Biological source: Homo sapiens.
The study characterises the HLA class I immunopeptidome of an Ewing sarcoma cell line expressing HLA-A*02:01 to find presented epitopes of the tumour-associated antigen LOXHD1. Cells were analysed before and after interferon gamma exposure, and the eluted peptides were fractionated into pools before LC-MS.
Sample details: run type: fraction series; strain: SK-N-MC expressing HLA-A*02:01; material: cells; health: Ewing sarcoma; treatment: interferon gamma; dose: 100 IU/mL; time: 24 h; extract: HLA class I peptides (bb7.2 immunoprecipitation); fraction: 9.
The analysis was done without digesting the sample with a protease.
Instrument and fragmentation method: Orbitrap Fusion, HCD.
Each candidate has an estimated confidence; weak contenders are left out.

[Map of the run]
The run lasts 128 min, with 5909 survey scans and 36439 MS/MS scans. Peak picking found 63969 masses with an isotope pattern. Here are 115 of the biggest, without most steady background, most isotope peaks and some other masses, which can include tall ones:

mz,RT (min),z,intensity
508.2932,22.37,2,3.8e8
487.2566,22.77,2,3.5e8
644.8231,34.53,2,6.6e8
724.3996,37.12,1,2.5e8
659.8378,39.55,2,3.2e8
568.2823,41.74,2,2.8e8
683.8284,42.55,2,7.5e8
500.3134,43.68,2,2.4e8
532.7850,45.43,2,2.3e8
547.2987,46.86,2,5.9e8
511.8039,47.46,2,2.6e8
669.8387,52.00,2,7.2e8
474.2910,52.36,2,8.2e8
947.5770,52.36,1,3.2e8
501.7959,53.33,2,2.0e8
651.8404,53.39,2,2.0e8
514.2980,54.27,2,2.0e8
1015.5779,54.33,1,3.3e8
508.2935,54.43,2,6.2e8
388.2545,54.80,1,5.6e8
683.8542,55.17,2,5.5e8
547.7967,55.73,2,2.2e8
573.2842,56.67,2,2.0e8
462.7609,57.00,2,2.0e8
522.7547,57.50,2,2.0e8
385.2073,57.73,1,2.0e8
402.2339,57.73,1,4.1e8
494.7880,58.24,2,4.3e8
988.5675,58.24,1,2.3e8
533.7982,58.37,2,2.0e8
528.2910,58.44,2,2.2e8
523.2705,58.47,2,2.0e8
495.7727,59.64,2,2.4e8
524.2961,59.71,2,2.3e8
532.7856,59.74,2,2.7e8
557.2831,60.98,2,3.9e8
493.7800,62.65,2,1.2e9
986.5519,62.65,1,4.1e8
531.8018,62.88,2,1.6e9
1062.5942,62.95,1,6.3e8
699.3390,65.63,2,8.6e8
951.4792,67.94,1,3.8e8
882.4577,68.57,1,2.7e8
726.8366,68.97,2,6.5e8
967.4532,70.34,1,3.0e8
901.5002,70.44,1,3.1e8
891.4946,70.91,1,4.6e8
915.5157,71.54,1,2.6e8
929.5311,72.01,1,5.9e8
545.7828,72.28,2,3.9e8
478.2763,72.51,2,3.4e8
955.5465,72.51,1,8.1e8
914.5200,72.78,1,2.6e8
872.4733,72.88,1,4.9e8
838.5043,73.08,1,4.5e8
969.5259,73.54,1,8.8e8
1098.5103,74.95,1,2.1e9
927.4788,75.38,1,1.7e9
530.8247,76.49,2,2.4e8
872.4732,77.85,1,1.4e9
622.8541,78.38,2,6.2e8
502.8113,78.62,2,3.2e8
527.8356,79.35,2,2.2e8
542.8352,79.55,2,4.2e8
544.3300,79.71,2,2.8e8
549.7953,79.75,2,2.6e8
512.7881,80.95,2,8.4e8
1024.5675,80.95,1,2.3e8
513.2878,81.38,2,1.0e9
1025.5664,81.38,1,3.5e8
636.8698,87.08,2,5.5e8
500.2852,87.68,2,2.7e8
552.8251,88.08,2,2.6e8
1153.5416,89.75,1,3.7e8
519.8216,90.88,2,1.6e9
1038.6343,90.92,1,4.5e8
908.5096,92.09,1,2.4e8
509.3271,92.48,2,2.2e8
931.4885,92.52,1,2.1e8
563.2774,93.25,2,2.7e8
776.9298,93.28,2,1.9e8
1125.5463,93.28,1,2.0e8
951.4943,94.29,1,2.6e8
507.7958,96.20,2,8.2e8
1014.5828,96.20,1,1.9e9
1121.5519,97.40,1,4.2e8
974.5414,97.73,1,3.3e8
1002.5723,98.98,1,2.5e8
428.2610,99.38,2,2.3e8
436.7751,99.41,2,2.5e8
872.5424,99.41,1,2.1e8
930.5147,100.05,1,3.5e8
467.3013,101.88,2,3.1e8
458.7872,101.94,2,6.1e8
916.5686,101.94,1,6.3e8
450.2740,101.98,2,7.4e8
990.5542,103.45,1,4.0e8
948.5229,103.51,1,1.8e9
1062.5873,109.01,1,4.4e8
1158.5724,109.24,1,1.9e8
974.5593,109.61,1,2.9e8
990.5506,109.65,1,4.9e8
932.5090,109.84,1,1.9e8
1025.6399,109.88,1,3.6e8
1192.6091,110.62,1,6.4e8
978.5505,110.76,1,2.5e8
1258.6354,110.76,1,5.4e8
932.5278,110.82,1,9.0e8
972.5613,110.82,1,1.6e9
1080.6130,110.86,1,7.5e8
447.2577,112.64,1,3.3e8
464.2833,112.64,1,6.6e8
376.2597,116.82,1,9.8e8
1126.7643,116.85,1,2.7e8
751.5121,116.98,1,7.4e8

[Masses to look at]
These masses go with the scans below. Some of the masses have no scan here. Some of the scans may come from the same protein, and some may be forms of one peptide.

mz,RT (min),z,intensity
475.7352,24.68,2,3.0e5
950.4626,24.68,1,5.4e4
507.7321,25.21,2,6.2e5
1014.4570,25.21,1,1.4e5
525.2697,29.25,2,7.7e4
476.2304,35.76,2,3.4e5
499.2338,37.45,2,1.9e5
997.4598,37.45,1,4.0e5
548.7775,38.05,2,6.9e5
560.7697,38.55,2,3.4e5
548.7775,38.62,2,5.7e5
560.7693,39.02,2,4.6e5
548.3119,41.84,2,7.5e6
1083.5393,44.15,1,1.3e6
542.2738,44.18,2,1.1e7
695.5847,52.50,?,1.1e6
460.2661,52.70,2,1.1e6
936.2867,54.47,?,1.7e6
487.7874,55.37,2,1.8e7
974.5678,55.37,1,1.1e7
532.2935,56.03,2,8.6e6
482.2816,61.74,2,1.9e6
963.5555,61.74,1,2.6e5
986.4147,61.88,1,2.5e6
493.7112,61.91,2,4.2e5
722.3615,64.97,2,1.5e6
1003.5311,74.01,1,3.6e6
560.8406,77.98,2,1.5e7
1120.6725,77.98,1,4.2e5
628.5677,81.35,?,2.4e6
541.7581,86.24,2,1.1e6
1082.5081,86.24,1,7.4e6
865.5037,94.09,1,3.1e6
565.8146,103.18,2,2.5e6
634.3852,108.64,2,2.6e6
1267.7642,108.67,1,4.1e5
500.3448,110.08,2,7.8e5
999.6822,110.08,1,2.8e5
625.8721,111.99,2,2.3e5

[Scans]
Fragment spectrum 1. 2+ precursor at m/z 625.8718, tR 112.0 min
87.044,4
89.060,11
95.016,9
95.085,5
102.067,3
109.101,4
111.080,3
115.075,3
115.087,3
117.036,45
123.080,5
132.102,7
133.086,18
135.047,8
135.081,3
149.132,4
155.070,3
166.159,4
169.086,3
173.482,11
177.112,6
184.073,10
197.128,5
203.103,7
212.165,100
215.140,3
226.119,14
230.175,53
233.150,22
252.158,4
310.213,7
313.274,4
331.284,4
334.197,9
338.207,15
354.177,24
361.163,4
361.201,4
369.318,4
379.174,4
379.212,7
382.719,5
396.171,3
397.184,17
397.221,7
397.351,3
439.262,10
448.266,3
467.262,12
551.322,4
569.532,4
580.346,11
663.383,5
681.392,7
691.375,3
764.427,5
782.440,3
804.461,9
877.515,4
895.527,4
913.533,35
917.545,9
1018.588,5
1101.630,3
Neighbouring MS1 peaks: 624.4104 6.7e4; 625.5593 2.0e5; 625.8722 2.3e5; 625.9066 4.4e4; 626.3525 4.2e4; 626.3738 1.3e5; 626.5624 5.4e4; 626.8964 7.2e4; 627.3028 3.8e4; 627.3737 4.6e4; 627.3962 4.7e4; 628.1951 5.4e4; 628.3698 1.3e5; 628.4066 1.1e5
First choice: [-17.0265]-QLIPQQLLTTL, 99%
Source protein: Mediator of RNA polymerase II transcription subunit 25 (MED25, Q71SY5) (or a close relative)
Fragment ions:
* 132.102 = y1+
* 197.128 = a2+
* 215.140 = y2-H2O+
* 233.150 = y2+
* 310.213 = a3+
* 334.197 = y3+
* 338.207 = b3+
* 354.177 = internal-PQQ
* 467.262 = internal-IPQQ
* 580.346 = internal-PQQLL
* 663.383 = a6+
* 681.392 = internal-PQQLLT
* 691.375 = b6+
* 804.461 = b7+
* 895.527 = y8-H2O+
* 913.533 = y8+
* 917.545 = b8+
* 1018.588 = b9+
* 1101.630 = b10-H2O+

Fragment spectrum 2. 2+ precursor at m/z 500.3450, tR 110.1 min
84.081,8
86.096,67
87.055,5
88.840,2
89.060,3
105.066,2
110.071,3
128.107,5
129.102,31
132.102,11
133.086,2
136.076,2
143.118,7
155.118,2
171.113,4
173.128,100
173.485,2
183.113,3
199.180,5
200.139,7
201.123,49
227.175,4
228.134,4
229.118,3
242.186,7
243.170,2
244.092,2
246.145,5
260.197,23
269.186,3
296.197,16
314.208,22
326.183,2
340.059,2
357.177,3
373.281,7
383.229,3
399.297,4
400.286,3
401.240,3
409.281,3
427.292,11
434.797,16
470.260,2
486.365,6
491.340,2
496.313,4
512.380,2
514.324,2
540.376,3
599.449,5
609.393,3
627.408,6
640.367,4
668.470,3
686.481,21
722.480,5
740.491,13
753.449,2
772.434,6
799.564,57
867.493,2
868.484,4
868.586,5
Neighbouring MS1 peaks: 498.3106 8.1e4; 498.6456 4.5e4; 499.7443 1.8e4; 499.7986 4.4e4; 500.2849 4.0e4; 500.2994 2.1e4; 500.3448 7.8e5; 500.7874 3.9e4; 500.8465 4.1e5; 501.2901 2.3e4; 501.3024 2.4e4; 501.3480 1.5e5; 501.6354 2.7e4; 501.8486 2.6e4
First choice: SILSLLIKL, 99%
Source protein: E3 ubiquitin-protein ligase UBR3 (UBR3, Q6ZT12)
Fragment ions:
* 84.081 = imm K-NH3
* 86.096 = imm L/I
* 132.102 = y1+
* 173.128 = a2+
* 183.113 = b2-H2O+
* 199.180 = internal-IL-CO
* 201.123 = b2+
* 227.175 = internal-IL
* 242.186 = y2-H2O+
* 243.170 = y2-NH3+
* 260.197 = y2+
* 296.197 = b3-H2O+
* 314.208 = b3+
* 373.281 = y3+
* 383.229 = b4-H2O+
* 400.286 = y7++
* 401.240 = b4+
* 427.292 = internal-ILSL
* 434.797 = b8++
* 486.365 = y4+
* 491.340 = prec-H2O++
* 496.313 = b5-H2O+
* 514.324 = b5+
* 599.449 = y5+
* 609.393 = b6-H2O+
* 627.408 = b6+
* 668.470 = y6-H2O+
* 686.481 = y6+
* 722.480 = b7-H2O+
* 740.491 = b7+
* 799.564 = y7+
* 868.586 = b8+

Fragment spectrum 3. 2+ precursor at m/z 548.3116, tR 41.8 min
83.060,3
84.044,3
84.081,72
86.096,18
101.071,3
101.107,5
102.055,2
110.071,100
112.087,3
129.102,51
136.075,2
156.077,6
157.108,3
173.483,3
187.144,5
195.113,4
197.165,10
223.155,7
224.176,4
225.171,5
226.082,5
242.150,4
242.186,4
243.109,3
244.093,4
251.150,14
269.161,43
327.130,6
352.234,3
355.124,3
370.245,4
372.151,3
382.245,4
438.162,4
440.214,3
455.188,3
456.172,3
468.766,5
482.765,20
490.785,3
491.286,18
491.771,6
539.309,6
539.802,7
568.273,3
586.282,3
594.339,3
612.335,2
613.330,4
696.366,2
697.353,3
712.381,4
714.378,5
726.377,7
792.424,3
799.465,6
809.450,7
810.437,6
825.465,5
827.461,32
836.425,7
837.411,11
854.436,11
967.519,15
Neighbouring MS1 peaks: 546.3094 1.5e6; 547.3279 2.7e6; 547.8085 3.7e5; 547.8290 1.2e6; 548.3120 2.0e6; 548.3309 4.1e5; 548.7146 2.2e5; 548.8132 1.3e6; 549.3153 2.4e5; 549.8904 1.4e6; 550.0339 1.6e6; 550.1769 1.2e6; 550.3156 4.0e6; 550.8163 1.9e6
First choice: KLQNETLHL, 99%
Source protein: Cyclin-A2 (CCNA2, P20248)
Fragment ions:
* 84.044 = imm E-H2O
* 84.081 = imm K-NH3
* 86.096 = imm L/I
* 101.071 = imm Q
* 101.107 = a1+
* 102.055 = imm E
* 110.071 = imm H
* 224.176 = b2-H2O+
* 226.082 = internal-NE-H2O
* 242.150 = y4++
* 242.186 = b2+
* 243.109 = internal-QN
* 244.093 = internal-NE
* 251.150 = y2-H2O+
* 269.161 = y2+
* 352.234 = b3-H2O+
* 370.245 = b3+
* 372.151 = internal-QNE
* 382.245 = y3+
* 482.765 = b8++
* 539.309 = prec-H2O++
* 539.802 = prec-NH3++
* 612.335 = y5+
* 613.330 = b5+
* 696.366 = b6-H2O+
* 697.353 = b6-NH3+
* 714.378 = b6+
* 726.377 = y6+
* 799.465 = a7+
* 809.450 = b7-H2O+
* 810.437 = b7-NH3+
* 827.461 = b7+
* 836.425 = y7-H2O+
* 837.411 = y7-NH3+
* 854.436 = y7+
* 967.519 = y8+

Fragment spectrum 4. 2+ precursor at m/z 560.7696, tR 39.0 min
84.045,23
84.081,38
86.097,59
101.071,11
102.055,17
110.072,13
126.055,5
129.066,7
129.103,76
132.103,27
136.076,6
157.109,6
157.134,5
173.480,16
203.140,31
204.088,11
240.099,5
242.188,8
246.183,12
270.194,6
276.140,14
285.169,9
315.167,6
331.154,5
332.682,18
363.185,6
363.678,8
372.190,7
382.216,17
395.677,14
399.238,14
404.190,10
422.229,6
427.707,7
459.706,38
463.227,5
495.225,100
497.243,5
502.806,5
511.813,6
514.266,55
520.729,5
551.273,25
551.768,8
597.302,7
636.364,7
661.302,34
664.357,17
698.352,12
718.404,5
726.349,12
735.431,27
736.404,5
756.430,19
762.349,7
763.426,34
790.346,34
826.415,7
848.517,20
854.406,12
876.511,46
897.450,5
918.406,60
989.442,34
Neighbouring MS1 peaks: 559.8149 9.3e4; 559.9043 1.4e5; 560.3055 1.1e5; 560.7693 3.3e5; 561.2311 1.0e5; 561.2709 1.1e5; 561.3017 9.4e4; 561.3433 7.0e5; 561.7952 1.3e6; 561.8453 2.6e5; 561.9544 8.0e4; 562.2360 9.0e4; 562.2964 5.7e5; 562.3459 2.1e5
First choice: RLEDM[+15.9949]EQAL, 99%
Source protein: Plasma protease C1 inhibitor (SERPING1, P05155)
Fragment ions:
* 84.045 = imm E-H2O
* 86.097 = imm L/I
* 101.071 = imm Q
* 102.055 = imm E
* 132.103 = y1+
* 203.140 = y2+
* 270.194 = b2+
* 331.154 = b5++
* 395.677 = b6++
* 399.238 = b3+
* 459.706 = b7++
* 495.225 = b8++
* 497.243 = b4-NH3+
* 514.266 = b4+
* 551.768 = prec-H2O++
* 597.302 = b5-CH4SO+
* 661.302 = b5+
* 726.349 = b6-CH4SO+
* 762.349 = a6+
* 790.346 = b6+
* 854.406 = b7-CH4SO+
* 918.406 = b7+
* 989.442 = b8+
Another precursor seems to contribute: RQHEIVLKV, charge 2, m/z 561.34; its peaks: y2+ 246.183, b2+ 285.169, b3+ 422.229, b4+ 551.273, b5+ 664.357, b6+ 763.426, b7+ 876.511

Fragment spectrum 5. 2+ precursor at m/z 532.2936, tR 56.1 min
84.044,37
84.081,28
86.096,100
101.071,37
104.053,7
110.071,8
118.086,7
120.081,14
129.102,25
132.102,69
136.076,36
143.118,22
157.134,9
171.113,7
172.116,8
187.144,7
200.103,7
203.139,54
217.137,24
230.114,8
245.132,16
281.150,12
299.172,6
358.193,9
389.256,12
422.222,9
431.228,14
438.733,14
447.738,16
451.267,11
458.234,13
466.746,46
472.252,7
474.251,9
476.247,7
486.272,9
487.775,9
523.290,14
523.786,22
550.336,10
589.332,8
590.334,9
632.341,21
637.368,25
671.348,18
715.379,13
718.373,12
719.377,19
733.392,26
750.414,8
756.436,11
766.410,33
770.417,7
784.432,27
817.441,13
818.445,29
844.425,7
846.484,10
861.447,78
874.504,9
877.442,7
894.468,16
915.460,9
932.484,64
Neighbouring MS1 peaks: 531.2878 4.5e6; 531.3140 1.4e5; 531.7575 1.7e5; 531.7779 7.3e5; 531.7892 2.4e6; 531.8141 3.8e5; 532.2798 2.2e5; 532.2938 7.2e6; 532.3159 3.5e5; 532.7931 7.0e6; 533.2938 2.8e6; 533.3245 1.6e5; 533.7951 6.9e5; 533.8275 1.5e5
First choice: KIFNESVNI, 90%
Source protein: Cytochrome P450 4F2 (CYP4F2, P78329) (or a close relative)
Fragment ions:
* 84.044 = imm E-H2O
* 84.081 = imm K-NH3
* 86.096 = imm L/I
* 120.081 = imm F
* 132.102 = y1+
* 389.256 = b3+
* 458.234 = b8-NH3++
* 466.746 = b8++
* 486.272 = b4-NH3+
* 523.290 = prec-H2O++
* 523.786 = prec-NH3++
* 632.341 = b5+
* 719.377 = b6+
* 818.445 = b7+
* 915.460 = b8-NH3+
* 932.484 = b8+
Another precursor seems to contribute: GLQESVRYI, charge 2, m/z 532.79; its peaks: b2+ 171.113, b3+ 299.172, y3+ 451.267, y4+ 550.336, y5+ 637.368, y6+ 766.410, b7+ 770.417, y7+ 894.468

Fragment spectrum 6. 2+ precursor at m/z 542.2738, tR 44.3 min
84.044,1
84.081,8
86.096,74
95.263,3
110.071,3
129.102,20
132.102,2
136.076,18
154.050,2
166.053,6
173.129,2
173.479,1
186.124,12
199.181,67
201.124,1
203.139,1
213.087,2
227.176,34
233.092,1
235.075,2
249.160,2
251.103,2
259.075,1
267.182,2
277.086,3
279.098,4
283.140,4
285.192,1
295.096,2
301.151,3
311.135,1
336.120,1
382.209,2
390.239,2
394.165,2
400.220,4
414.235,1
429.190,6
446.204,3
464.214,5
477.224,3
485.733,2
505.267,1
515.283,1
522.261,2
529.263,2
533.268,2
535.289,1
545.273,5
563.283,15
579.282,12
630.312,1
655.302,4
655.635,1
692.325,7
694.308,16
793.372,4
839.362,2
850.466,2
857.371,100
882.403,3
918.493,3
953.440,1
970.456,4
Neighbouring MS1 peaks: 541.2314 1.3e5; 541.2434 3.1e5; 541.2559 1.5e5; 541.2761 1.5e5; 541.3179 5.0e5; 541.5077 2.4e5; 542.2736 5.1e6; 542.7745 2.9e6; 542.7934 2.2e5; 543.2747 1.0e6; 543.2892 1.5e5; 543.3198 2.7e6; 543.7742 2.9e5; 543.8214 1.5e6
First choice: LIYDGKVEM[+15.9949], 99%
Source protein: DNA-directed RNA polymerase III subunit RPC6 (POLR3F, Q9H1D9)
Fragment ions:
* 84.044 = imm E-H2O
* 84.081 = imm K-NH3
* 86.096 = imm L/I
* 136.076 = imm Y
* 166.053 = y1+
* 186.124 = internal-GK
* 199.181 = a2+
* 227.176 = b2+
* 251.103 = internal-YD-CO
* 277.086 = y2-H2O+
* 279.098 = internal-YD
* 285.192 = internal-GKV
* 295.096 = y2+
* 301.151 = internal-DGK
* 336.120 = internal-YDG
* 390.239 = b3+
* 394.165 = y3+
* 400.220 = internal-DGKV
* 414.235 = internal-GKVE
* 429.190 = y7++
* 464.214 = internal-YDGK
* 485.733 = y8++
* 505.267 = b4+
* 515.283 = y5-CH4SO+
* 522.261 = y4+
* 533.268 = prec-H2O++
* 579.282 = y5+
* 630.312 = y6-CH4SO+
* 694.308 = y6+
* 793.372 = y7-CH4SO+
* 839.362 = y7-H2O+
* 857.371 = y7+
* 918.493 = b8+
* 970.456 = y8+

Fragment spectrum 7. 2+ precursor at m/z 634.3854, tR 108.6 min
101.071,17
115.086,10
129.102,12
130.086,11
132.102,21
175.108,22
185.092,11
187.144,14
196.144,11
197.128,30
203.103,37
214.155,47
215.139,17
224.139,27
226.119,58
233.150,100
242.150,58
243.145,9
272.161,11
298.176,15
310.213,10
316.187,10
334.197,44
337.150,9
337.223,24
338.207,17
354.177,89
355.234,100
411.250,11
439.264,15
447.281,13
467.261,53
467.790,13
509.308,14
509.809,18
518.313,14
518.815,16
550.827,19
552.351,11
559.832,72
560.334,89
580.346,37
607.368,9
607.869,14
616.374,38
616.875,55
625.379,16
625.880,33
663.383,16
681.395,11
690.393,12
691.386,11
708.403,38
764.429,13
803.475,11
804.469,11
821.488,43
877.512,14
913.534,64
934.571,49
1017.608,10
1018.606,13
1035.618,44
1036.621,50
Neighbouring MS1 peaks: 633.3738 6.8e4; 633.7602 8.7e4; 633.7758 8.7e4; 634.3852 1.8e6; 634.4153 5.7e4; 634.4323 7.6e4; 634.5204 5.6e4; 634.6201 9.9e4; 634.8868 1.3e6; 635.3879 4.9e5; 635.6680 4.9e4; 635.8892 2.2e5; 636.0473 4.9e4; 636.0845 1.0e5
Relative to scan 1, this peptide measures about 17.03 Da heavier. Shared peaks include scan 1's y1+, y2+, y3+ and y8+. Shifted by that mass: scan 1's b3+ to 355.234, b6+ to 708.403, b7+ to 821.488, b8+ to 934.571, b9+ to 1035.618.
First choice: QLIPQQLLTTL, 99%
Source protein: Mediator of RNA polymerase II transcription subunit 25 (MED25, Q71SY5) (or a close relative)
Fragment ions:
* 101.071 = a1+
* 132.102 = y1+
* 175.108 = internal-TT-CO
* 185.092 = internal-TT-H2O
* 203.103 = internal-TT
* 214.155 = a2+
* 215.139 = y2-H2O+
* 224.139 = b2-H2O+
* 226.119 = internal-PQ
* 233.150 = y2+
* 242.150 = b2+
* 316.187 = y3-H2O+
* 334.197 = y3+
* 337.223 = b3-H2O+
* 338.207 = b3-NH3+
* 354.177 = internal-PQQ
* 355.234 = b3+
* 447.281 = y4+
* 467.261 = internal-IPQQ
* 552.351 = a5+
* 580.346 = b5+
* 625.379 = prec-H2O++
* 681.395 = internal-PQQLLT
* 690.393 = b6-H2O+
* 708.403 = b6+
* 803.475 = b7-H2O+
* 821.488 = b7+
* 913.534 = y8+
* 934.571 = b8+
* 1017.608 = b9-H2O+
* 1035.618 = b9+
* 1036.621 = b9+ isotope

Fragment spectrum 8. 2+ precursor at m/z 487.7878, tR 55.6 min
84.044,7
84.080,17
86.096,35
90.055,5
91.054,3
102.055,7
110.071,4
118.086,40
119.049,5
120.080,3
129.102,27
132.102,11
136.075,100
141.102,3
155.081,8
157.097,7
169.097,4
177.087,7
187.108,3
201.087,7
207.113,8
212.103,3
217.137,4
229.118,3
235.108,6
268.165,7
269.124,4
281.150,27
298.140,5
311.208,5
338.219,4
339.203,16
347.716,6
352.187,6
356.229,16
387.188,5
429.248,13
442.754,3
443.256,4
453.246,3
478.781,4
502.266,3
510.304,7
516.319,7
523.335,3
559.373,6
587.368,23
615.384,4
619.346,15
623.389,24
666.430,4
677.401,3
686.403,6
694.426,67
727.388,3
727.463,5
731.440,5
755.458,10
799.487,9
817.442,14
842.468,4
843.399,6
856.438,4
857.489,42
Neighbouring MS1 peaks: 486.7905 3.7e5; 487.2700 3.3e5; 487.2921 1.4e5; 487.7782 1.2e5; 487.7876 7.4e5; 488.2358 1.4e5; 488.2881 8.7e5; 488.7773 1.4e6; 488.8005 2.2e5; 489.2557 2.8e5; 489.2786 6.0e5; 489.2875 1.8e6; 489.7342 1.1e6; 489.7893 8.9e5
First choice: KLNPGIAYV, 99%
Source protein: TBC1 domain family member 13 (TBC1D13, Q9NVG8)
Fragment ions:
* 84.080 = imm K-NH3
* 86.096 = imm L/I
* 118.086 = y1+
* 136.075 = imm Y
* 155.081 = internal-PG
* 207.113 = internal-AY-CO
* 212.103 = internal-NP
* 235.108 = internal-AY
* 268.165 = internal-PGI
* 269.124 = internal-NPG
* 281.150 = y2+
* 338.219 = b3-H2O+
* 339.203 = b3-NH3+
* 347.716 = b7++
* 352.187 = y3+
* 356.229 = b3+
* 429.248 = b8++
* 478.781 = prec-H2O++
* 502.266 = internal-PGIAY
* 510.304 = b5+
* 619.346 = y6+
* 623.389 = b6+
* 666.430 = a7+
* 677.401 = b7-NH3+
* 694.426 = b7+
* 857.489 = b8+

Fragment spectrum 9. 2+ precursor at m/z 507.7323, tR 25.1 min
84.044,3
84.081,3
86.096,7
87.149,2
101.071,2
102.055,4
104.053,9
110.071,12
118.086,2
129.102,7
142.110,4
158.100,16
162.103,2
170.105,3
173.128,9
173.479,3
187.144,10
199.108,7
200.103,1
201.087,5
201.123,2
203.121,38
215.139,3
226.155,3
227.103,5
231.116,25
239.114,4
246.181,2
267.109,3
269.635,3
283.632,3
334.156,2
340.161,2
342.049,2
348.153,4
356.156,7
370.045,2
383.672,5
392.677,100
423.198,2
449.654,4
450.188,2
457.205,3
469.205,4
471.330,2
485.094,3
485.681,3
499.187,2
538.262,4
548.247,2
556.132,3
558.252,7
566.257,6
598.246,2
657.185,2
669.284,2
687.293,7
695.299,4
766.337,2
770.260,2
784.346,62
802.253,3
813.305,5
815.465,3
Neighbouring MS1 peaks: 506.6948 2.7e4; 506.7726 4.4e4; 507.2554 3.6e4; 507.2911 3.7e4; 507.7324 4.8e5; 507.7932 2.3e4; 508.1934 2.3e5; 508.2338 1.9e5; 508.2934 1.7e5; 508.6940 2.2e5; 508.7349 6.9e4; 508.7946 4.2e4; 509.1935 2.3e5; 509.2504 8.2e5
First choice: MVPETTHEA, 99%
Source protein: RING-type E3 ubiquitin-protein ligase PPIL2 (PPIL2, Q13356)
Fragment ions:
* 84.044 = imm E-H2O
* 102.055 = imm E
* 104.053 = imm M
* 110.071 = imm H
* 199.108 = internal-PE-CO
* 201.087 = y2-H2O+
* 203.121 = a2+
* 227.103 = internal-PE
* 231.116 = b2+
* 239.114 = internal-TH
* 267.109 = internal-HE
* 340.161 = internal-TTH
* 356.156 = y3+
* 383.672 = y7-H2O++
* 392.677 = y7++
* 457.205 = b4+
* 469.205 = internal-ETTH
* 558.252 = b5+
* 566.257 = internal-PETTH
* 669.284 = y6-H2O+
* 687.293 = y6+
* 695.299 = internal-PETTHE
* 766.337 = y7-H2O+
* 784.346 = y7+

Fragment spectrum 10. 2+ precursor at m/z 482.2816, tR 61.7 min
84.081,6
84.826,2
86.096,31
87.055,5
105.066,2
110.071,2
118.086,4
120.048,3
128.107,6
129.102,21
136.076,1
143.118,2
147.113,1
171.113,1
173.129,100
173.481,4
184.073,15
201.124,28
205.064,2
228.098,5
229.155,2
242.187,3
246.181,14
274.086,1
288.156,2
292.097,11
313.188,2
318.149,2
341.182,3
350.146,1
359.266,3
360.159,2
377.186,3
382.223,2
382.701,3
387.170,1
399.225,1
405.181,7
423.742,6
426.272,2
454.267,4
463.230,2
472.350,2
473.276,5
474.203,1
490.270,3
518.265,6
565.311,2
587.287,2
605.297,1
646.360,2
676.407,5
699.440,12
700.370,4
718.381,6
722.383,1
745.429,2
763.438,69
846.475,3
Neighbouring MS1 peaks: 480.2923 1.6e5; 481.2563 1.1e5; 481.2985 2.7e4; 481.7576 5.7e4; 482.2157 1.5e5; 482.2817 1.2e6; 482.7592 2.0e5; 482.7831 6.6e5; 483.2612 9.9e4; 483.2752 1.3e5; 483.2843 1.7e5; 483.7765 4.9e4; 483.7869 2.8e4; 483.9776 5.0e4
First choice: SISGM[+15.9949]LLKV, 99%
Source protein: Antigen peptide transporter 1 (TAP1, Q03518)
Fragment ions:
* 84.081 = imm K-NH3
* 86.096 = imm L/I
* 118.086 = y1+
* 173.129 = a2+
* 201.124 = b2+
* 205.064 = internal-GM[+15.9949]
* 229.155 = y2-NH3+
* 242.187 = internal-LK
* 246.181 = y2+
* 274.086 = internal-SGM[+15.9949]-H2O
* 288.156 = b3+
* 292.097 = internal-SGM[+15.9949]
* 318.149 = internal-GM[+15.9949]L
* 359.266 = y3+
* 382.223 = y7++
* 405.181 = internal-ISGM[+15.9949]
* 423.742 = b8++
* 472.350 = y4+
* 473.276 = prec-H2O++
* 474.203 = b5-H2O+
* 587.287 = b6-H2O+
* 605.297 = b6+
* 676.407 = y6+
* 699.440 = y7-CH4SO+
* 700.370 = b7-H2O+
* 718.381 = b7+
* 745.429 = y7-H2O+
* 763.438 = y7+
* 846.475 = b8+

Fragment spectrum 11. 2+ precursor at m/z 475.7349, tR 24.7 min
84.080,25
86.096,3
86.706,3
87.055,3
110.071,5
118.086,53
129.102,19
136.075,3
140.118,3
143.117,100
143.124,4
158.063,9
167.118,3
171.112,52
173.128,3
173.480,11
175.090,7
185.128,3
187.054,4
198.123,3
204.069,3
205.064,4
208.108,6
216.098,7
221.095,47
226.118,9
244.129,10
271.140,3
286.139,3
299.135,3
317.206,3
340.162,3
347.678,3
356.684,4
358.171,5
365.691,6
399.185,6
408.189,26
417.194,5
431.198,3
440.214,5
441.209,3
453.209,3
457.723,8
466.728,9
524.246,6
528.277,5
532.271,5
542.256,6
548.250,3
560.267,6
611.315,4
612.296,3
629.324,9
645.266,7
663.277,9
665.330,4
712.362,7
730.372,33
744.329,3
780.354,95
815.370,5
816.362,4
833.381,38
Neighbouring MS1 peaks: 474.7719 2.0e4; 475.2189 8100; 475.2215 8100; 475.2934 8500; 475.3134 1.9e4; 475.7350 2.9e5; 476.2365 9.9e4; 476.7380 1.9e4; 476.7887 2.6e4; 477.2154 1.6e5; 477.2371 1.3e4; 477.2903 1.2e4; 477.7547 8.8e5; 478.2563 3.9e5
First choice: AVDKNTTCV, 99%
Source protein: Protein fem-1 homolog C (FEM1C, Q96JP0)
Fragment ions:
* 84.080 = imm K-NH3
* 87.055 = imm N
* 118.086 = y1+
* 143.117 = a2+
* 171.112 = b2+
* 187.054 = internal-TC-H2O
* 205.064 = internal-TC
* 216.098 = internal-NT
* 221.095 = y2+
* 244.129 = internal-DK
* 286.139 = b3+
* 356.684 = b7-H2O++
* 358.171 = internal-DKN
* 365.691 = b7++
* 408.189 = b8-H2O++
* 417.194 = b8++
* 440.214 = y8++
* 466.728 = prec-H2O++
* 528.277 = b5+
* 611.315 = b6-H2O+
* 612.296 = b6-NH3+
* 629.324 = b6+
* 665.330 = y6+
* 712.362 = b7-H2O+
* 730.372 = b7+
* 780.354 = y7+
* 815.370 = b8-H2O+
* 833.381 = b8+

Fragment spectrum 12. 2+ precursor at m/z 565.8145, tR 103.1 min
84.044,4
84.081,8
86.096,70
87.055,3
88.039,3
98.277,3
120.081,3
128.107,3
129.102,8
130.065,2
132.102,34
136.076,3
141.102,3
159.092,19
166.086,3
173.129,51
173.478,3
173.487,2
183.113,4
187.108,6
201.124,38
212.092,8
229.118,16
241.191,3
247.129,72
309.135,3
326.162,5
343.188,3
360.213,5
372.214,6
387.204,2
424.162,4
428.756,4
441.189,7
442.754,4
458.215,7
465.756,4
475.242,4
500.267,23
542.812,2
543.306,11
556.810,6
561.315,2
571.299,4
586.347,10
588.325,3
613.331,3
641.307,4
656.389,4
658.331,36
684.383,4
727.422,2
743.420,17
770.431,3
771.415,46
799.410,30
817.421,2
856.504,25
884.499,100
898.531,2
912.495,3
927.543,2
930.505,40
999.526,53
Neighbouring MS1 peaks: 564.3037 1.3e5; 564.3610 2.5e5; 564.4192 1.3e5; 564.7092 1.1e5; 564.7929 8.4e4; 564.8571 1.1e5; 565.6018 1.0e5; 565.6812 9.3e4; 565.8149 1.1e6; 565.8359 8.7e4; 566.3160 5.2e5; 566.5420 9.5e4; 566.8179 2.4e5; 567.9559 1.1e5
First choice: SLWRDLIDL, 99%
Source protein: F-box only protein 6 (FBXO6, Q9NRD1) (or a close relative)
Fragment ions:
* 86.096 = imm L/I
* 88.039 = imm D
* 132.102 = y1+
* 159.092 = imm W
* 173.129 = a2+
* 183.113 = b2-H2O+
* 201.124 = b2+
* 229.118 = y2-H2O+
* 247.129 = y2+
* 343.188 = internal-WR
* 360.213 = y3+
* 387.204 = b3+
* 442.754 = b7++
* 458.215 = internal-WRD
* 465.756 = y7++
* 500.267 = b8++
* 543.306 = b4+
* 556.810 = prec-H2O++
* 571.299 = internal-LWRD
* 588.325 = y5+
* 641.307 = b5-NH3+
* 658.331 = b5+
* 743.420 = a6+
* 771.415 = b6+
* 856.504 = a7+
* 884.499 = b7+
* 912.495 = y7-H2O+
* 930.505 = y7+
* 999.526 = b8+

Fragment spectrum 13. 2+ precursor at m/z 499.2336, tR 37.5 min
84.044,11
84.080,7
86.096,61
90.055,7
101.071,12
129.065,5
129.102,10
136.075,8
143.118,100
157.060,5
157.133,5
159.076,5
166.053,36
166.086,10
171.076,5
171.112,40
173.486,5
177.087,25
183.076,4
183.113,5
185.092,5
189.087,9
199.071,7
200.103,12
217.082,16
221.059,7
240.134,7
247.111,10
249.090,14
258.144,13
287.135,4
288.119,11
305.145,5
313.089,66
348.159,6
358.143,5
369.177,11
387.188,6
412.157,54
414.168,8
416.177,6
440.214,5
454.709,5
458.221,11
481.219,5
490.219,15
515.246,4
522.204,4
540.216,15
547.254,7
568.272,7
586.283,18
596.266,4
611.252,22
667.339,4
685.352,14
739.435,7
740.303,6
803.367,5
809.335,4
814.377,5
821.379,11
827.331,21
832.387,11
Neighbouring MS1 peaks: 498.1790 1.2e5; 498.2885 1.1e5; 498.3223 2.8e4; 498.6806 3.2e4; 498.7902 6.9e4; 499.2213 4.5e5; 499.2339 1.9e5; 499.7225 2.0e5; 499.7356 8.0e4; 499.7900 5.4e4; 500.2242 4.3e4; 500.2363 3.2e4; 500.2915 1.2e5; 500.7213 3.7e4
First choice: GLSGSYGAQSA, 99%
Source protein: RNA-binding protein 14 (RBM14, Q96PK6)
Fragment ions:
* 84.044 = imm Q-NH3
* 86.096 = imm L/I
* 90.055 = y1+
* 101.071 = imm Q
* 136.075 = imm Y
* 143.118 = a2+
* 159.076 = y2-H2O+
* 171.112 = b2+
* 177.087 = y2+
* 240.134 = b3-H2O+
* 258.144 = b3+
* 287.135 = y3-H2O+
* 288.119 = y3-NH3+
* 305.145 = y3+
* 416.177 = y5-NH3+
* 547.254 = b6-H2O+
* 596.266 = y6+
* 803.367 = b9-H2O+
* 809.335 = y9-H2O+
* 821.379 = b9+

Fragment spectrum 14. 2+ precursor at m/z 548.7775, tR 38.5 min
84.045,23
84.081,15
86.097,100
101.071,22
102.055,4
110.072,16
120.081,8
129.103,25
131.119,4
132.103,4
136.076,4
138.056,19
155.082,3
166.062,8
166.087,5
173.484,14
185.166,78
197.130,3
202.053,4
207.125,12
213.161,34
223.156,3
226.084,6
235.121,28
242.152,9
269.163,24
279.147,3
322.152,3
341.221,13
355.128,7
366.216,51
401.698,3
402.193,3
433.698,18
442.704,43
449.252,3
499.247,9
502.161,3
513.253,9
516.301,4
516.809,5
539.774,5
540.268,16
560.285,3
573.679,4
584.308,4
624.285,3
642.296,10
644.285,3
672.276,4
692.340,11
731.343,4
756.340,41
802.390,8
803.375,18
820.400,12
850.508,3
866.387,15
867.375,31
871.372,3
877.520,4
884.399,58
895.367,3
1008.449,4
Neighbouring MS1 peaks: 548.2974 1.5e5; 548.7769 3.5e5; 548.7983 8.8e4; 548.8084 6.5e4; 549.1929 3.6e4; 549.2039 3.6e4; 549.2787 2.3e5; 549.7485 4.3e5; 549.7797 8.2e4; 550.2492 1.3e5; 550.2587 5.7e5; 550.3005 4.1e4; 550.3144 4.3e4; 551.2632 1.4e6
First choice: VIQNEM[+15.9949]PHI, 99%
Source protein: DNA-directed RNA polymerase III subunit RPC6 (POLR3F, Q9H1D9)
Fragment ions:
* 84.045 = imm E-H2O
* 86.097 = imm L/I
* 101.071 = imm Q
* 102.055 = imm E
* 110.072 = imm H
* 132.103 = y1+
* 185.166 = a2+
* 207.125 = internal-PH-CO
* 213.161 = b2+
* 235.121 = internal-PH
* 242.152 = internal-IQ
* 269.163 = y2+
* 341.221 = b3+
* 366.216 = y3+
* 433.698 = y7-H2O++
* 442.704 = y7++
* 449.252 = y4-CH4SO+
* 499.247 = y8++
* 513.253 = y4+
* 539.774 = prec-H2O++
* 540.268 = prec-NH3++
* 584.308 = b5+
* 624.285 = y5-H2O+
* 642.296 = y5+
* 692.340 = y6-CH4SO+
* 731.343 = b6+
* 756.340 = y6+
* 820.400 = y7-CH4SO+
* 866.387 = y7-H2O+
* 867.375 = y7-NH3+
* 884.399 = y7+

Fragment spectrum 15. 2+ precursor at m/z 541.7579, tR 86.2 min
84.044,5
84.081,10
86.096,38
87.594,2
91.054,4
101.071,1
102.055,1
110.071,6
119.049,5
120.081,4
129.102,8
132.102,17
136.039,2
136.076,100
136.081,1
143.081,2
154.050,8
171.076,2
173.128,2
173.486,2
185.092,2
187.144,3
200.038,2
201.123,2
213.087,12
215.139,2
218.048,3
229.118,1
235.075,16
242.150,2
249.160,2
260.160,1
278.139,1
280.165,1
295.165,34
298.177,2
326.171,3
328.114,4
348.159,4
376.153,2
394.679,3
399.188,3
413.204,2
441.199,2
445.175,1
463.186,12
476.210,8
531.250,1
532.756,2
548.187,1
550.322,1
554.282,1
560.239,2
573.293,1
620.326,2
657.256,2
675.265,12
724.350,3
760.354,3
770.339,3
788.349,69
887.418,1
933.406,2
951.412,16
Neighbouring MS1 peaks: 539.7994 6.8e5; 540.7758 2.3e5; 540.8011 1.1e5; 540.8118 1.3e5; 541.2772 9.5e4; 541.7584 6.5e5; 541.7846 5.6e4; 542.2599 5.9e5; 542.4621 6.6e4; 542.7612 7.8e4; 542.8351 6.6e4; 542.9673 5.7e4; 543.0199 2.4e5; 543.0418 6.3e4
First choice: SM[+15.9949]IDPDIYL, 99%
Source protein: E3 ubiquitin-protein ligase UBR3 (UBR3, Q6ZT12)
Fragment ions:
* 86.096 = imm L/I
* 132.102 = y1+
* 136.076 = imm Y
* 171.076 = b2-CH4SO+
* 185.092 = internal-DP-CO
* 201.123 = internal-ID-CO
* 213.087 = internal-DP
* 229.118 = internal-ID
* 235.075 = b2+
* 295.165 = y2+
* 326.171 = internal-IDP
* 328.114 = internal-DPD
* 348.159 = b3+
* 376.153 = internal-M[+15.9949]ID
* 399.188 = b4-CH4SO+
* 441.199 = internal-IDPD
* 445.175 = b4-H2O+
* 463.186 = b4+
* 532.756 = prec-H2O++
* 560.239 = b5+
* 620.326 = y5+
* 657.256 = b6-H2O+
* 675.265 = b6+
* 724.350 = b7-CH4SO+
* 760.354 = a7+
* 770.339 = b7-H2O+
* 788.349 = b7+
* 887.418 = b8-CH4SO+
* 933.406 = b8-H2O+
* 951.412 = b8+

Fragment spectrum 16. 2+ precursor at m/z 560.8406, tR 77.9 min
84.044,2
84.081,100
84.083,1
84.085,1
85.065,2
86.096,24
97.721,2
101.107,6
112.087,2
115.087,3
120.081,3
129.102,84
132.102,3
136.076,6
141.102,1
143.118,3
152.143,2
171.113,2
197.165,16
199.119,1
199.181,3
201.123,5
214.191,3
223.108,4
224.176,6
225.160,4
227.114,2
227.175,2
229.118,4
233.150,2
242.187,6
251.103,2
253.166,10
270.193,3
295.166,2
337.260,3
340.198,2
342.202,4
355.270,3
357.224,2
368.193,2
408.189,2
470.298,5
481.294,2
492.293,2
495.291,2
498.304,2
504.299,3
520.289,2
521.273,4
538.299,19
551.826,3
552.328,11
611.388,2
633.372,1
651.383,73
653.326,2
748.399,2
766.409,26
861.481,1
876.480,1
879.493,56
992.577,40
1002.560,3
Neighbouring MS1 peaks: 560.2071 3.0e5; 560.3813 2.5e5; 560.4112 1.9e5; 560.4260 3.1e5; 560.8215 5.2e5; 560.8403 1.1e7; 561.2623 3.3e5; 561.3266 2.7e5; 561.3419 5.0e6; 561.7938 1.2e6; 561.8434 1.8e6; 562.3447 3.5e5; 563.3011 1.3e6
First choice: KLLDIRSYL, 99%
Source protein: 26S proteasome non-ATPase regulatory subunit 7 (PSMD7, P51665)
Fragment ions:
* 84.081 = imm K-NH3
* 86.096 = imm L/I
* 101.107 = a1+
* 112.087 = imm R-NH3
* 132.102 = y1+
* 136.076 = imm Y
* 199.181 = internal-LL-CO
* 201.123 = internal-LD-CO
* 214.191 = a2+
* 223.108 = internal-SY-CO
* 224.176 = b2-H2O+
* 225.160 = b2-NH3+
* 227.175 = internal-LL
* 229.118 = internal-LD
* 242.187 = b2+
* 251.103 = internal-SY
* 270.193 = internal-IR
* 295.166 = y2+
* 337.260 = b3-H2O+
* 342.202 = internal-LLD
* 355.270 = b3+
* 357.224 = internal-IRS
* 470.298 = b4+
* 495.291 = b8++
* 498.304 = internal-LDIR
* 520.289 = y4-H2O+
* 521.273 = y4-NH3+
* 538.299 = y4+
* 552.328 = prec-NH3++
* 633.372 = y5-H2O+
* 651.383 = y5+
* 748.399 = y6-H2O+
* 766.409 = y6+
* 861.481 = y7-H2O+
* 879.493 = y7+
* 992.577 = y8+

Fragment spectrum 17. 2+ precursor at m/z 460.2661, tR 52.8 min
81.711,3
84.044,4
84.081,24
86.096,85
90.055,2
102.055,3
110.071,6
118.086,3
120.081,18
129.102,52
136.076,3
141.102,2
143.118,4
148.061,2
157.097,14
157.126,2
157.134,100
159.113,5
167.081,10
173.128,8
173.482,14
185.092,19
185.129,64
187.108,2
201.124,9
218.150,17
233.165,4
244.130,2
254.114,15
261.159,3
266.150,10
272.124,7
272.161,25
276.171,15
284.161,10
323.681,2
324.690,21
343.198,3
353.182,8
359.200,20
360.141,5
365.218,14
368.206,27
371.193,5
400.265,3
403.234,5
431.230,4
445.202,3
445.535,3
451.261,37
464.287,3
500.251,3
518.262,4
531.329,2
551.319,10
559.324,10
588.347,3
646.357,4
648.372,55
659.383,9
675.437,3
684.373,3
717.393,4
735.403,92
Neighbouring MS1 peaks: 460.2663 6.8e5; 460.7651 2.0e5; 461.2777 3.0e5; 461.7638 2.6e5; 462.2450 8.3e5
First choice: ALSPSVFKA, 99%
Source protein: Plasma protease C1 inhibitor (SERPING1, P05155)
Fragment ions:
* 84.081 = imm K-NH3
* 86.096 = imm L/I
* 90.055 = y1+
* 120.081 = imm F
* 157.097 = internal-SP-CO
* 157.134 = a2+
* 159.113 = internal-SV-CO
* 167.081 = internal-SP-H2O
* 185.092 = internal-SP
* 185.129 = b2+
* 187.108 = internal-SV
* 201.124 = y2-NH3+
* 218.150 = y2+
* 254.114 = internal-SPS-H2O
* 266.150 = internal-PSV-H2O
* 272.124 = internal-SPS
* 272.161 = b3+
* 276.171 = internal-FK
* 284.161 = internal-PSV
* 324.690 = y6++
* 359.200 = y7-H2O++
* 365.218 = y3+
* 368.206 = y7++
* 371.193 = internal-SPSV
* 431.230 = internal-PSVF
* 451.261 = prec-H2O++
* 464.287 = y4+
* 551.319 = y5+
* 559.324 = internal-PSVFK
* 648.372 = y6+
* 684.373 = b7-H2O+
* 717.393 = y7-H2O+
* 735.403 = y7+

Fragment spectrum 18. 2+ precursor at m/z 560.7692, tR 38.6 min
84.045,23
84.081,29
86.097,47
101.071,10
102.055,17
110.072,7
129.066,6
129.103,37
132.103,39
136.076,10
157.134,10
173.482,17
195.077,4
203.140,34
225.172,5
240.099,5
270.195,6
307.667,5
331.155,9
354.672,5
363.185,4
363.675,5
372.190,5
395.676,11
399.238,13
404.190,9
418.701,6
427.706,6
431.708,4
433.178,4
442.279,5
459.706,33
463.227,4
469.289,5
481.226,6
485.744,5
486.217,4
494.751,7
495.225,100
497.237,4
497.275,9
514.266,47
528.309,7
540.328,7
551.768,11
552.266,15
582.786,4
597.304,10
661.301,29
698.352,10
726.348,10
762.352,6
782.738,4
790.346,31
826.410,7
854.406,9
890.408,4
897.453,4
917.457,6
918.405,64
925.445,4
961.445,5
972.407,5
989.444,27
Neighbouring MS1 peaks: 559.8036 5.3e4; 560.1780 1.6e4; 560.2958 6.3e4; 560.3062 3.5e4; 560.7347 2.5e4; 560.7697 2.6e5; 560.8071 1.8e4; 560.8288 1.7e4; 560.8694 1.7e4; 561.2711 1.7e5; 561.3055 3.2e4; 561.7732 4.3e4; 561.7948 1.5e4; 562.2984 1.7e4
The same precursor as scan 4 and at about the same time. The peaks in common include that scan's b6+, b6++, b7+, b7++, b8+, b8++, y1+ and y2+.
First choice: RLEDM[+15.9949]EQAL, 99%
Source protein: Plasma protease C1 inhibitor (SERPING1, P05155)
Fragment ions:
* 84.045 = imm E-H2O
* 86.097 = imm L/I
* 101.071 = imm Q
* 102.055 = imm E
* 132.103 = y1+
* 203.140 = y2+
* 270.195 = b2+
* 331.155 = b5++
* 395.676 = b6++
* 399.238 = b3+
* 459.706 = b7++
* 486.217 = b8-H2O++
* 495.225 = b8++
* 497.237 = b4-NH3+
* 514.266 = b4+
* 551.768 = prec-H2O++
* 552.266 = prec-H2O++ isotope
* 597.304 = b5-CH4SO+
* 661.301 = b5+
* 726.348 = b6-CH4SO+
* 762.352 = a6+
* 790.346 = b6+
* 854.406 = b7-CH4SO+
* 890.408 = a7+
* 918.405 = b7+
* 925.445 = b8-CH4SO+
* 961.445 = a8+
* 972.407 = b8-NH3+
* 989.444 = b8+

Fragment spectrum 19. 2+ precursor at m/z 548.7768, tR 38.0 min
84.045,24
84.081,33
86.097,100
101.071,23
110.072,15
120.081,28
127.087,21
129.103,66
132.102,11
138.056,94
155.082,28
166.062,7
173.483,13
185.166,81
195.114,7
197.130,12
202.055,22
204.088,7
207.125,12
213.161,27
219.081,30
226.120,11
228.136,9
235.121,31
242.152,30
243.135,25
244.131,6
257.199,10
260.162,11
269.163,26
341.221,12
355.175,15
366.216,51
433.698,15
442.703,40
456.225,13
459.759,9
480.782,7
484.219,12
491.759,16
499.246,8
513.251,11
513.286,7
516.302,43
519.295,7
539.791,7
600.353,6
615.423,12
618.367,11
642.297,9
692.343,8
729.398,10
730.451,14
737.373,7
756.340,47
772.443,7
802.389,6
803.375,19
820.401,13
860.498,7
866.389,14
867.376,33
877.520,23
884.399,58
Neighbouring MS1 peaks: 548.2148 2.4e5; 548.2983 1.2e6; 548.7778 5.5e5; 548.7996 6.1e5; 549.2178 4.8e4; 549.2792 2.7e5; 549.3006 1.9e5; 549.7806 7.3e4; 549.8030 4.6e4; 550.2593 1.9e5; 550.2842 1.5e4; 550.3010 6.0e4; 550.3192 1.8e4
The same precursor as scan 14. The peaks in common include that scan's y2+, y3+, y4+, y5+, y6+, y7+, y7++ and y8++.
First choice: VIQNEM[+15.9949]PHI, 99%
Source protein: DNA-directed RNA polymerase III subunit RPC6 (POLR3F, Q9H1D9)
Fragment ions:
* 84.045 = imm E-H2O
* 86.097 = imm L/I
* 101.071 = imm Q
* 110.072 = imm H
* 132.102 = y1+
* 185.166 = a2+
* 213.161 = b2+
* 269.163 = y2+
* 341.221 = b3+
* 366.216 = y3+
* 433.698 = y7-H2O++
* 442.703 = y7++
* 499.246 = y8++
* 513.251 = y4+
* 642.297 = y5+
* 692.343 = y6-CH4SO+
* 756.340 = y6+
* 820.401 = y7-CH4SO+
* 866.389 = y7-H2O+
* 867.376 = y7-NH3+
* 884.399 = y7+
Another precursor seems to contribute: AM[+15.9949]FDKKVQL, charge 2, m/z 548.30; its peaks: b2+ 219.081, y2+ 260.162, y5+ 615.423, y6+ 730.451, b6+ 737.373, y7+ 877.520

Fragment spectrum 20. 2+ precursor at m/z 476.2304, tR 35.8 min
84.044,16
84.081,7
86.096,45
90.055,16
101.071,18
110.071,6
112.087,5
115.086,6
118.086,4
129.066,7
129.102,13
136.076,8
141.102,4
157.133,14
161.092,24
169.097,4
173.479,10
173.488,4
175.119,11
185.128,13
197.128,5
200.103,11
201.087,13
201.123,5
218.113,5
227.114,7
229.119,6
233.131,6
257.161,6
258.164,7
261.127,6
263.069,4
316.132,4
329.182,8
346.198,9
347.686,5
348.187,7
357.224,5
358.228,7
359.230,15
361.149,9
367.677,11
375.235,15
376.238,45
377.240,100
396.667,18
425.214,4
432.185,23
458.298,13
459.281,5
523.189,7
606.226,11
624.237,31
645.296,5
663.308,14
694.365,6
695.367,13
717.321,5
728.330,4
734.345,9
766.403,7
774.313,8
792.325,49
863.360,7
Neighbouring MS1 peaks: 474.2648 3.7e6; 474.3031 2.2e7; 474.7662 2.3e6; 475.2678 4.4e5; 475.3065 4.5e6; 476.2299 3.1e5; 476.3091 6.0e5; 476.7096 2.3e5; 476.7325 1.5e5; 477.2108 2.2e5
First choice: QLNSYGAQA, 90%
Source protein: RNA-binding protein 14 (RBM14, Q96PK6)
Fragment ions:
* 84.044 = imm Q-NH3
* 86.096 = imm L/I
* 90.055 = y1+
* 101.071 = a1+
* 136.076 = imm Y
* 200.103 = y2-H2O+
* 201.087 = y2-NH3+
* 218.113 = y2+
* 425.214 = b4-H2O+
* 645.296 = b6-H2O+
* 663.308 = b6+
* 717.321 = b7-NH3+
* 734.345 = b7+

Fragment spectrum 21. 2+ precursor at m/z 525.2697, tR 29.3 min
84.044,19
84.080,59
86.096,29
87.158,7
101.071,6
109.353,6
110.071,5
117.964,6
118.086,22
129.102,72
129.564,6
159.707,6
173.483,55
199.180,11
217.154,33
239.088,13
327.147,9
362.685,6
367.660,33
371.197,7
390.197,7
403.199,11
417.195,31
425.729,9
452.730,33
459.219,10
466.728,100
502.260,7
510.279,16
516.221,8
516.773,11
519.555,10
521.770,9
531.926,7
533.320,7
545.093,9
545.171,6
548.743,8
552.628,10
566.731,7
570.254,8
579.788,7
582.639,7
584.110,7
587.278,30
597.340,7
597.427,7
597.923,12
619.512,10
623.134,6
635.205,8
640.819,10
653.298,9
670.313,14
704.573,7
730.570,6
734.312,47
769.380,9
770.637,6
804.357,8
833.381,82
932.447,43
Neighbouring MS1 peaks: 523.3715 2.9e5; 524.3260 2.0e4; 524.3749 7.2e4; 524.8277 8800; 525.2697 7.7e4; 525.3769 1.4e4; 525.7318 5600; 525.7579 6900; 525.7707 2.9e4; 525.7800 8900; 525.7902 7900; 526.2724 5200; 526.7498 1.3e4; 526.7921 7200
First choice: KTNDQM[+15.9949]VVV, 99%
Source protein: 26S proteasome non-ATPase regulatory subunit 7 (PSMD7, P51665)
Fragment ions:
* 84.044 = imm Q-NH3
* 84.080 = imm K-NH3
* 101.071 = imm Q
* 118.086 = y1+
* 217.154 = y2+
* 367.660 = b6++
* 417.195 = b7++
* 459.219 = b4+
* 466.728 = b8++
* 570.254 = b5-NH3+
* 587.278 = b5+
* 670.313 = b6-CH4SO+
* 734.312 = b6+
* 769.380 = b7-CH4SO+
* 833.381 = b7+
* 932.447 = b8+

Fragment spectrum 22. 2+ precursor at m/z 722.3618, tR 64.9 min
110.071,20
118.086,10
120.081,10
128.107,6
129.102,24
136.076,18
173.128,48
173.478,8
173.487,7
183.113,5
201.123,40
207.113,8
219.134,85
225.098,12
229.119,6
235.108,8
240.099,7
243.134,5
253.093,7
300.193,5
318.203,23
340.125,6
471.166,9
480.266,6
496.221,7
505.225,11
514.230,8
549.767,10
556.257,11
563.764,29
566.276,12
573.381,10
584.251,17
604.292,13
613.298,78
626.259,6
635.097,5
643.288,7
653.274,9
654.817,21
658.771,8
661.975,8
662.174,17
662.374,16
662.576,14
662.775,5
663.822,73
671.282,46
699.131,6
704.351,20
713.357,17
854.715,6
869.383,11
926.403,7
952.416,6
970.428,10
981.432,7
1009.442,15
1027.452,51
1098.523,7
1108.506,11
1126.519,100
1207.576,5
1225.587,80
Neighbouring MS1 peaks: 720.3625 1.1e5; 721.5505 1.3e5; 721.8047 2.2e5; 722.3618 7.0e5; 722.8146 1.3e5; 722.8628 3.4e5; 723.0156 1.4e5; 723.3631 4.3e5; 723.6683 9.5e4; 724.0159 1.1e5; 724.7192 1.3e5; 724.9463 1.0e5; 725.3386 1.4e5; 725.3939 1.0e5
First choice: SIMDHSPTTGVVTV, 99%
Source protein: Stannin (SNN, O75324)
Fragment ions:
* 110.071 = imm H
* 118.086 = y1+
* 173.128 = a2+
* 183.113 = b2-H2O+
* 201.123 = b2+
* 219.134 = y2+
* 225.098 = internal-HS
* 253.093 = internal-DH
* 300.193 = y3-H2O+
* 318.203 = y3+
* 340.125 = internal-DHS
* 471.166 = internal-MDHS
* 505.225 = b10-H2O++
* 514.230 = b10++
* 556.257 = a5+
* 563.764 = b11++
* 584.251 = b5+
* 604.292 = b12-H2O++
* 613.298 = b12++
* 643.288 = a6+
* 653.274 = b6-H2O+
* 654.817 = b13-H2O++
* 663.822 = b13++
* 671.282 = b6+
* 713.357 = prec-H2O++
* 869.383 = b8+
* 952.416 = b9-H2O+
* 970.428 = b9+
* 1009.442 = b10-H2O+
* 1027.452 = b10+
* 1098.523 = a11+
* 1108.506 = b11-H2O+
* 1126.519 = b11+
* 1207.576 = b12-H2O+
* 1225.587 = b12+

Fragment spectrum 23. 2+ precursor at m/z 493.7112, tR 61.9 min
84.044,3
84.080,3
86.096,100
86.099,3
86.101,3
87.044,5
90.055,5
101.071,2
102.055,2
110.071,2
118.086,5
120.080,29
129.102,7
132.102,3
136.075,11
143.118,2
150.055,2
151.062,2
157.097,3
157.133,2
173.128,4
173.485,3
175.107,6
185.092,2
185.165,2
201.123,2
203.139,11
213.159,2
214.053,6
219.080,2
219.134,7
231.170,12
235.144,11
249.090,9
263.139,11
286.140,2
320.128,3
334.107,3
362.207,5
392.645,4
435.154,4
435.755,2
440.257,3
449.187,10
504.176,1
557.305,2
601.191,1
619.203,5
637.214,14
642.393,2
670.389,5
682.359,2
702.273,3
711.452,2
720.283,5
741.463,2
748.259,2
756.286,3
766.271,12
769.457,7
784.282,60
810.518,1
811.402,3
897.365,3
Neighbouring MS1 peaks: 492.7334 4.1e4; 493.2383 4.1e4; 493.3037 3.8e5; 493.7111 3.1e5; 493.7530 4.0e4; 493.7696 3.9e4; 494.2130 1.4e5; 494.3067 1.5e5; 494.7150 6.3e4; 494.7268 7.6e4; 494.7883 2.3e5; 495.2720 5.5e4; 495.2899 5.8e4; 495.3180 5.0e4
First choice: TM[+15.9949]ADSDFLA, 99%
Source protein: Sterol carrier protein 2 (SCP2, P22307)
Fragment ions:
* 86.096 = imm L/I
* 90.055 = y1+
* 120.080 = imm F
* 185.092 = b2-CH4SO+
* 203.139 = y2+
* 219.080 = internal-M[+15.9949]A
* 249.090 = b2+
* 320.128 = b3+
* 334.107 = internal-M[+15.9949]AD
* 435.154 = b4+
* 504.176 = b5-H2O+
* 619.203 = b6-H2O+
* 637.214 = b6+
* 720.283 = b7-CH4SO+
* 756.286 = a7+
* 766.271 = b7-H2O+
* 784.282 = b7+
* 897.365 = b8+

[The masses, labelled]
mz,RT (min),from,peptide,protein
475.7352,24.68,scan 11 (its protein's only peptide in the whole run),AVDKNTTCV,FEM1C (rests on one peptide)
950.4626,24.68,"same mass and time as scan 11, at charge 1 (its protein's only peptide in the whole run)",AVDKNTTCV,FEM1C (rests on one peptide)
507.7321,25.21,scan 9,MVPETTHEA,PPIL2
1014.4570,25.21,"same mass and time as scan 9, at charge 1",MVPETTHEA,PPIL2
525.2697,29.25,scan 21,KTNDQM[+15.9949]VVV,PSMD7
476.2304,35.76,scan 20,QLNSYGAQA,RBM14
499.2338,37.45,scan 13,GLSGSYGAQSA,RBM14
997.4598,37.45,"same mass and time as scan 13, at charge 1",GLSGSYGAQSA,RBM14
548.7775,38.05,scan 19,VIQNEM[+15.9949]PHI,POLR3F
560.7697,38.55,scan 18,RLEDM[+15.9949]EQAL,SERPING1
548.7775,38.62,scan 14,VIQNEM[+15.9949]PHI,POLR3F
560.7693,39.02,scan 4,RLEDM[+15.9949]EQAL,SERPING1
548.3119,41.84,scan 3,KLQNETLHL,CCNA2
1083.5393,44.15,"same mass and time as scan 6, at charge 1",LIYDGKVEM[+15.9949],POLR3F
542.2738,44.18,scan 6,LIYDGKVEM[+15.9949],POLR3F
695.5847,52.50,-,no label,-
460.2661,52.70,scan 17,ALSPSVFKA,SERPING1
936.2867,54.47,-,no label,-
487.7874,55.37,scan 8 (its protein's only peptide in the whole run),KLNPGIAYV,TBC1D13 (rests on one peptide)
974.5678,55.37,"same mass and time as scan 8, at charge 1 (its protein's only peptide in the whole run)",KLNPGIAYV,TBC1D13 (rests on one peptide)
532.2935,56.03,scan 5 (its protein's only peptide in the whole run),KIFNESVNI,CYP4F2 (or a close relative) (rests on one peptide)
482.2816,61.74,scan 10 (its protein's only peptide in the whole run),SISGM[+15.9949]LLKV,TAP1 (rests on one peptide)
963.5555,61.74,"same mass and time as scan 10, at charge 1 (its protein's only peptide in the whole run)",SISGM[+15.9949]LLKV,TAP1 (rests on one peptide)
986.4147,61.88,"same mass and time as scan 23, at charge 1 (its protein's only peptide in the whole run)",TM[+15.9949]ADSDFLA,SCP2 (rests on one peptide)
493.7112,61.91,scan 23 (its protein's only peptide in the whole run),TM[+15.9949]ADSDFLA,SCP2 (rests on one peptide)
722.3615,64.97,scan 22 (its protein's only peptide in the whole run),SIMDHSPTTGVVTV,SNN (rests on one peptide)
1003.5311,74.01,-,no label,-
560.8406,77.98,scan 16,KLLDIRSYL,PSMD7
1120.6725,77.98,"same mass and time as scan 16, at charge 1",KLLDIRSYL,PSMD7
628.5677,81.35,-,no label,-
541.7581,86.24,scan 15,SM[+15.9949]IDPDIYL,UBR3
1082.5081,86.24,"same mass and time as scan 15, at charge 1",SM[+15.9949]IDPDIYL,UBR3
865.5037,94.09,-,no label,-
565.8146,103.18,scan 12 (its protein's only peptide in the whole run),SLWRDLIDL,FBXO6 (or a close relative) (rests on one peptide)
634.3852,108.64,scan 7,QLIPQQLLTTL,MED25 (or a close relative)
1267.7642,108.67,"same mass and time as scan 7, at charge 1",QLIPQQLLTTL,MED25 (or a close relative)
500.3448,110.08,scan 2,SILSLLIKL,UBR3
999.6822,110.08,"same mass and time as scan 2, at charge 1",SILSLLIKL,UBR3
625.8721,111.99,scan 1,[-17.0265]-QLIPQQLLTTL,MED25 (or a close relative)

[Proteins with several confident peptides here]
- Scans 2 and 15: 2 peptides of E3 ubiquitin-protein ligase UBR3 (UBR3, Q6ZT12). These scans cover residues 707-715 and 1088-1096 of its 1888 residues.
- Scans 4, 17 and 18: 2 peptides of Plasma protease C1 inhibitor (SERPING1, P05155). These scans cover residues 366-381 of its 500 residues.
- Scans 6, 14 and 19: 2 peptides of DNA-directed RNA polymerase III subunit RPC6 (POLR3F, Q9H1D9). These scans cover residues 37-45 and 242-250 of its 316 residues.
- Scans 13 and 20: 2 peptides of RNA-binding protein 14 (RBM14, Q96PK6). These scans cover residues 470-478 and 481-491 of its 669 residues.
- Scans 16 and 21: 2 peptides of 26S proteasome non-ATPase regulatory subunit 7 (PSMD7, P51665). These scans cover residues 204-212 and 252-260 of its 324 residues.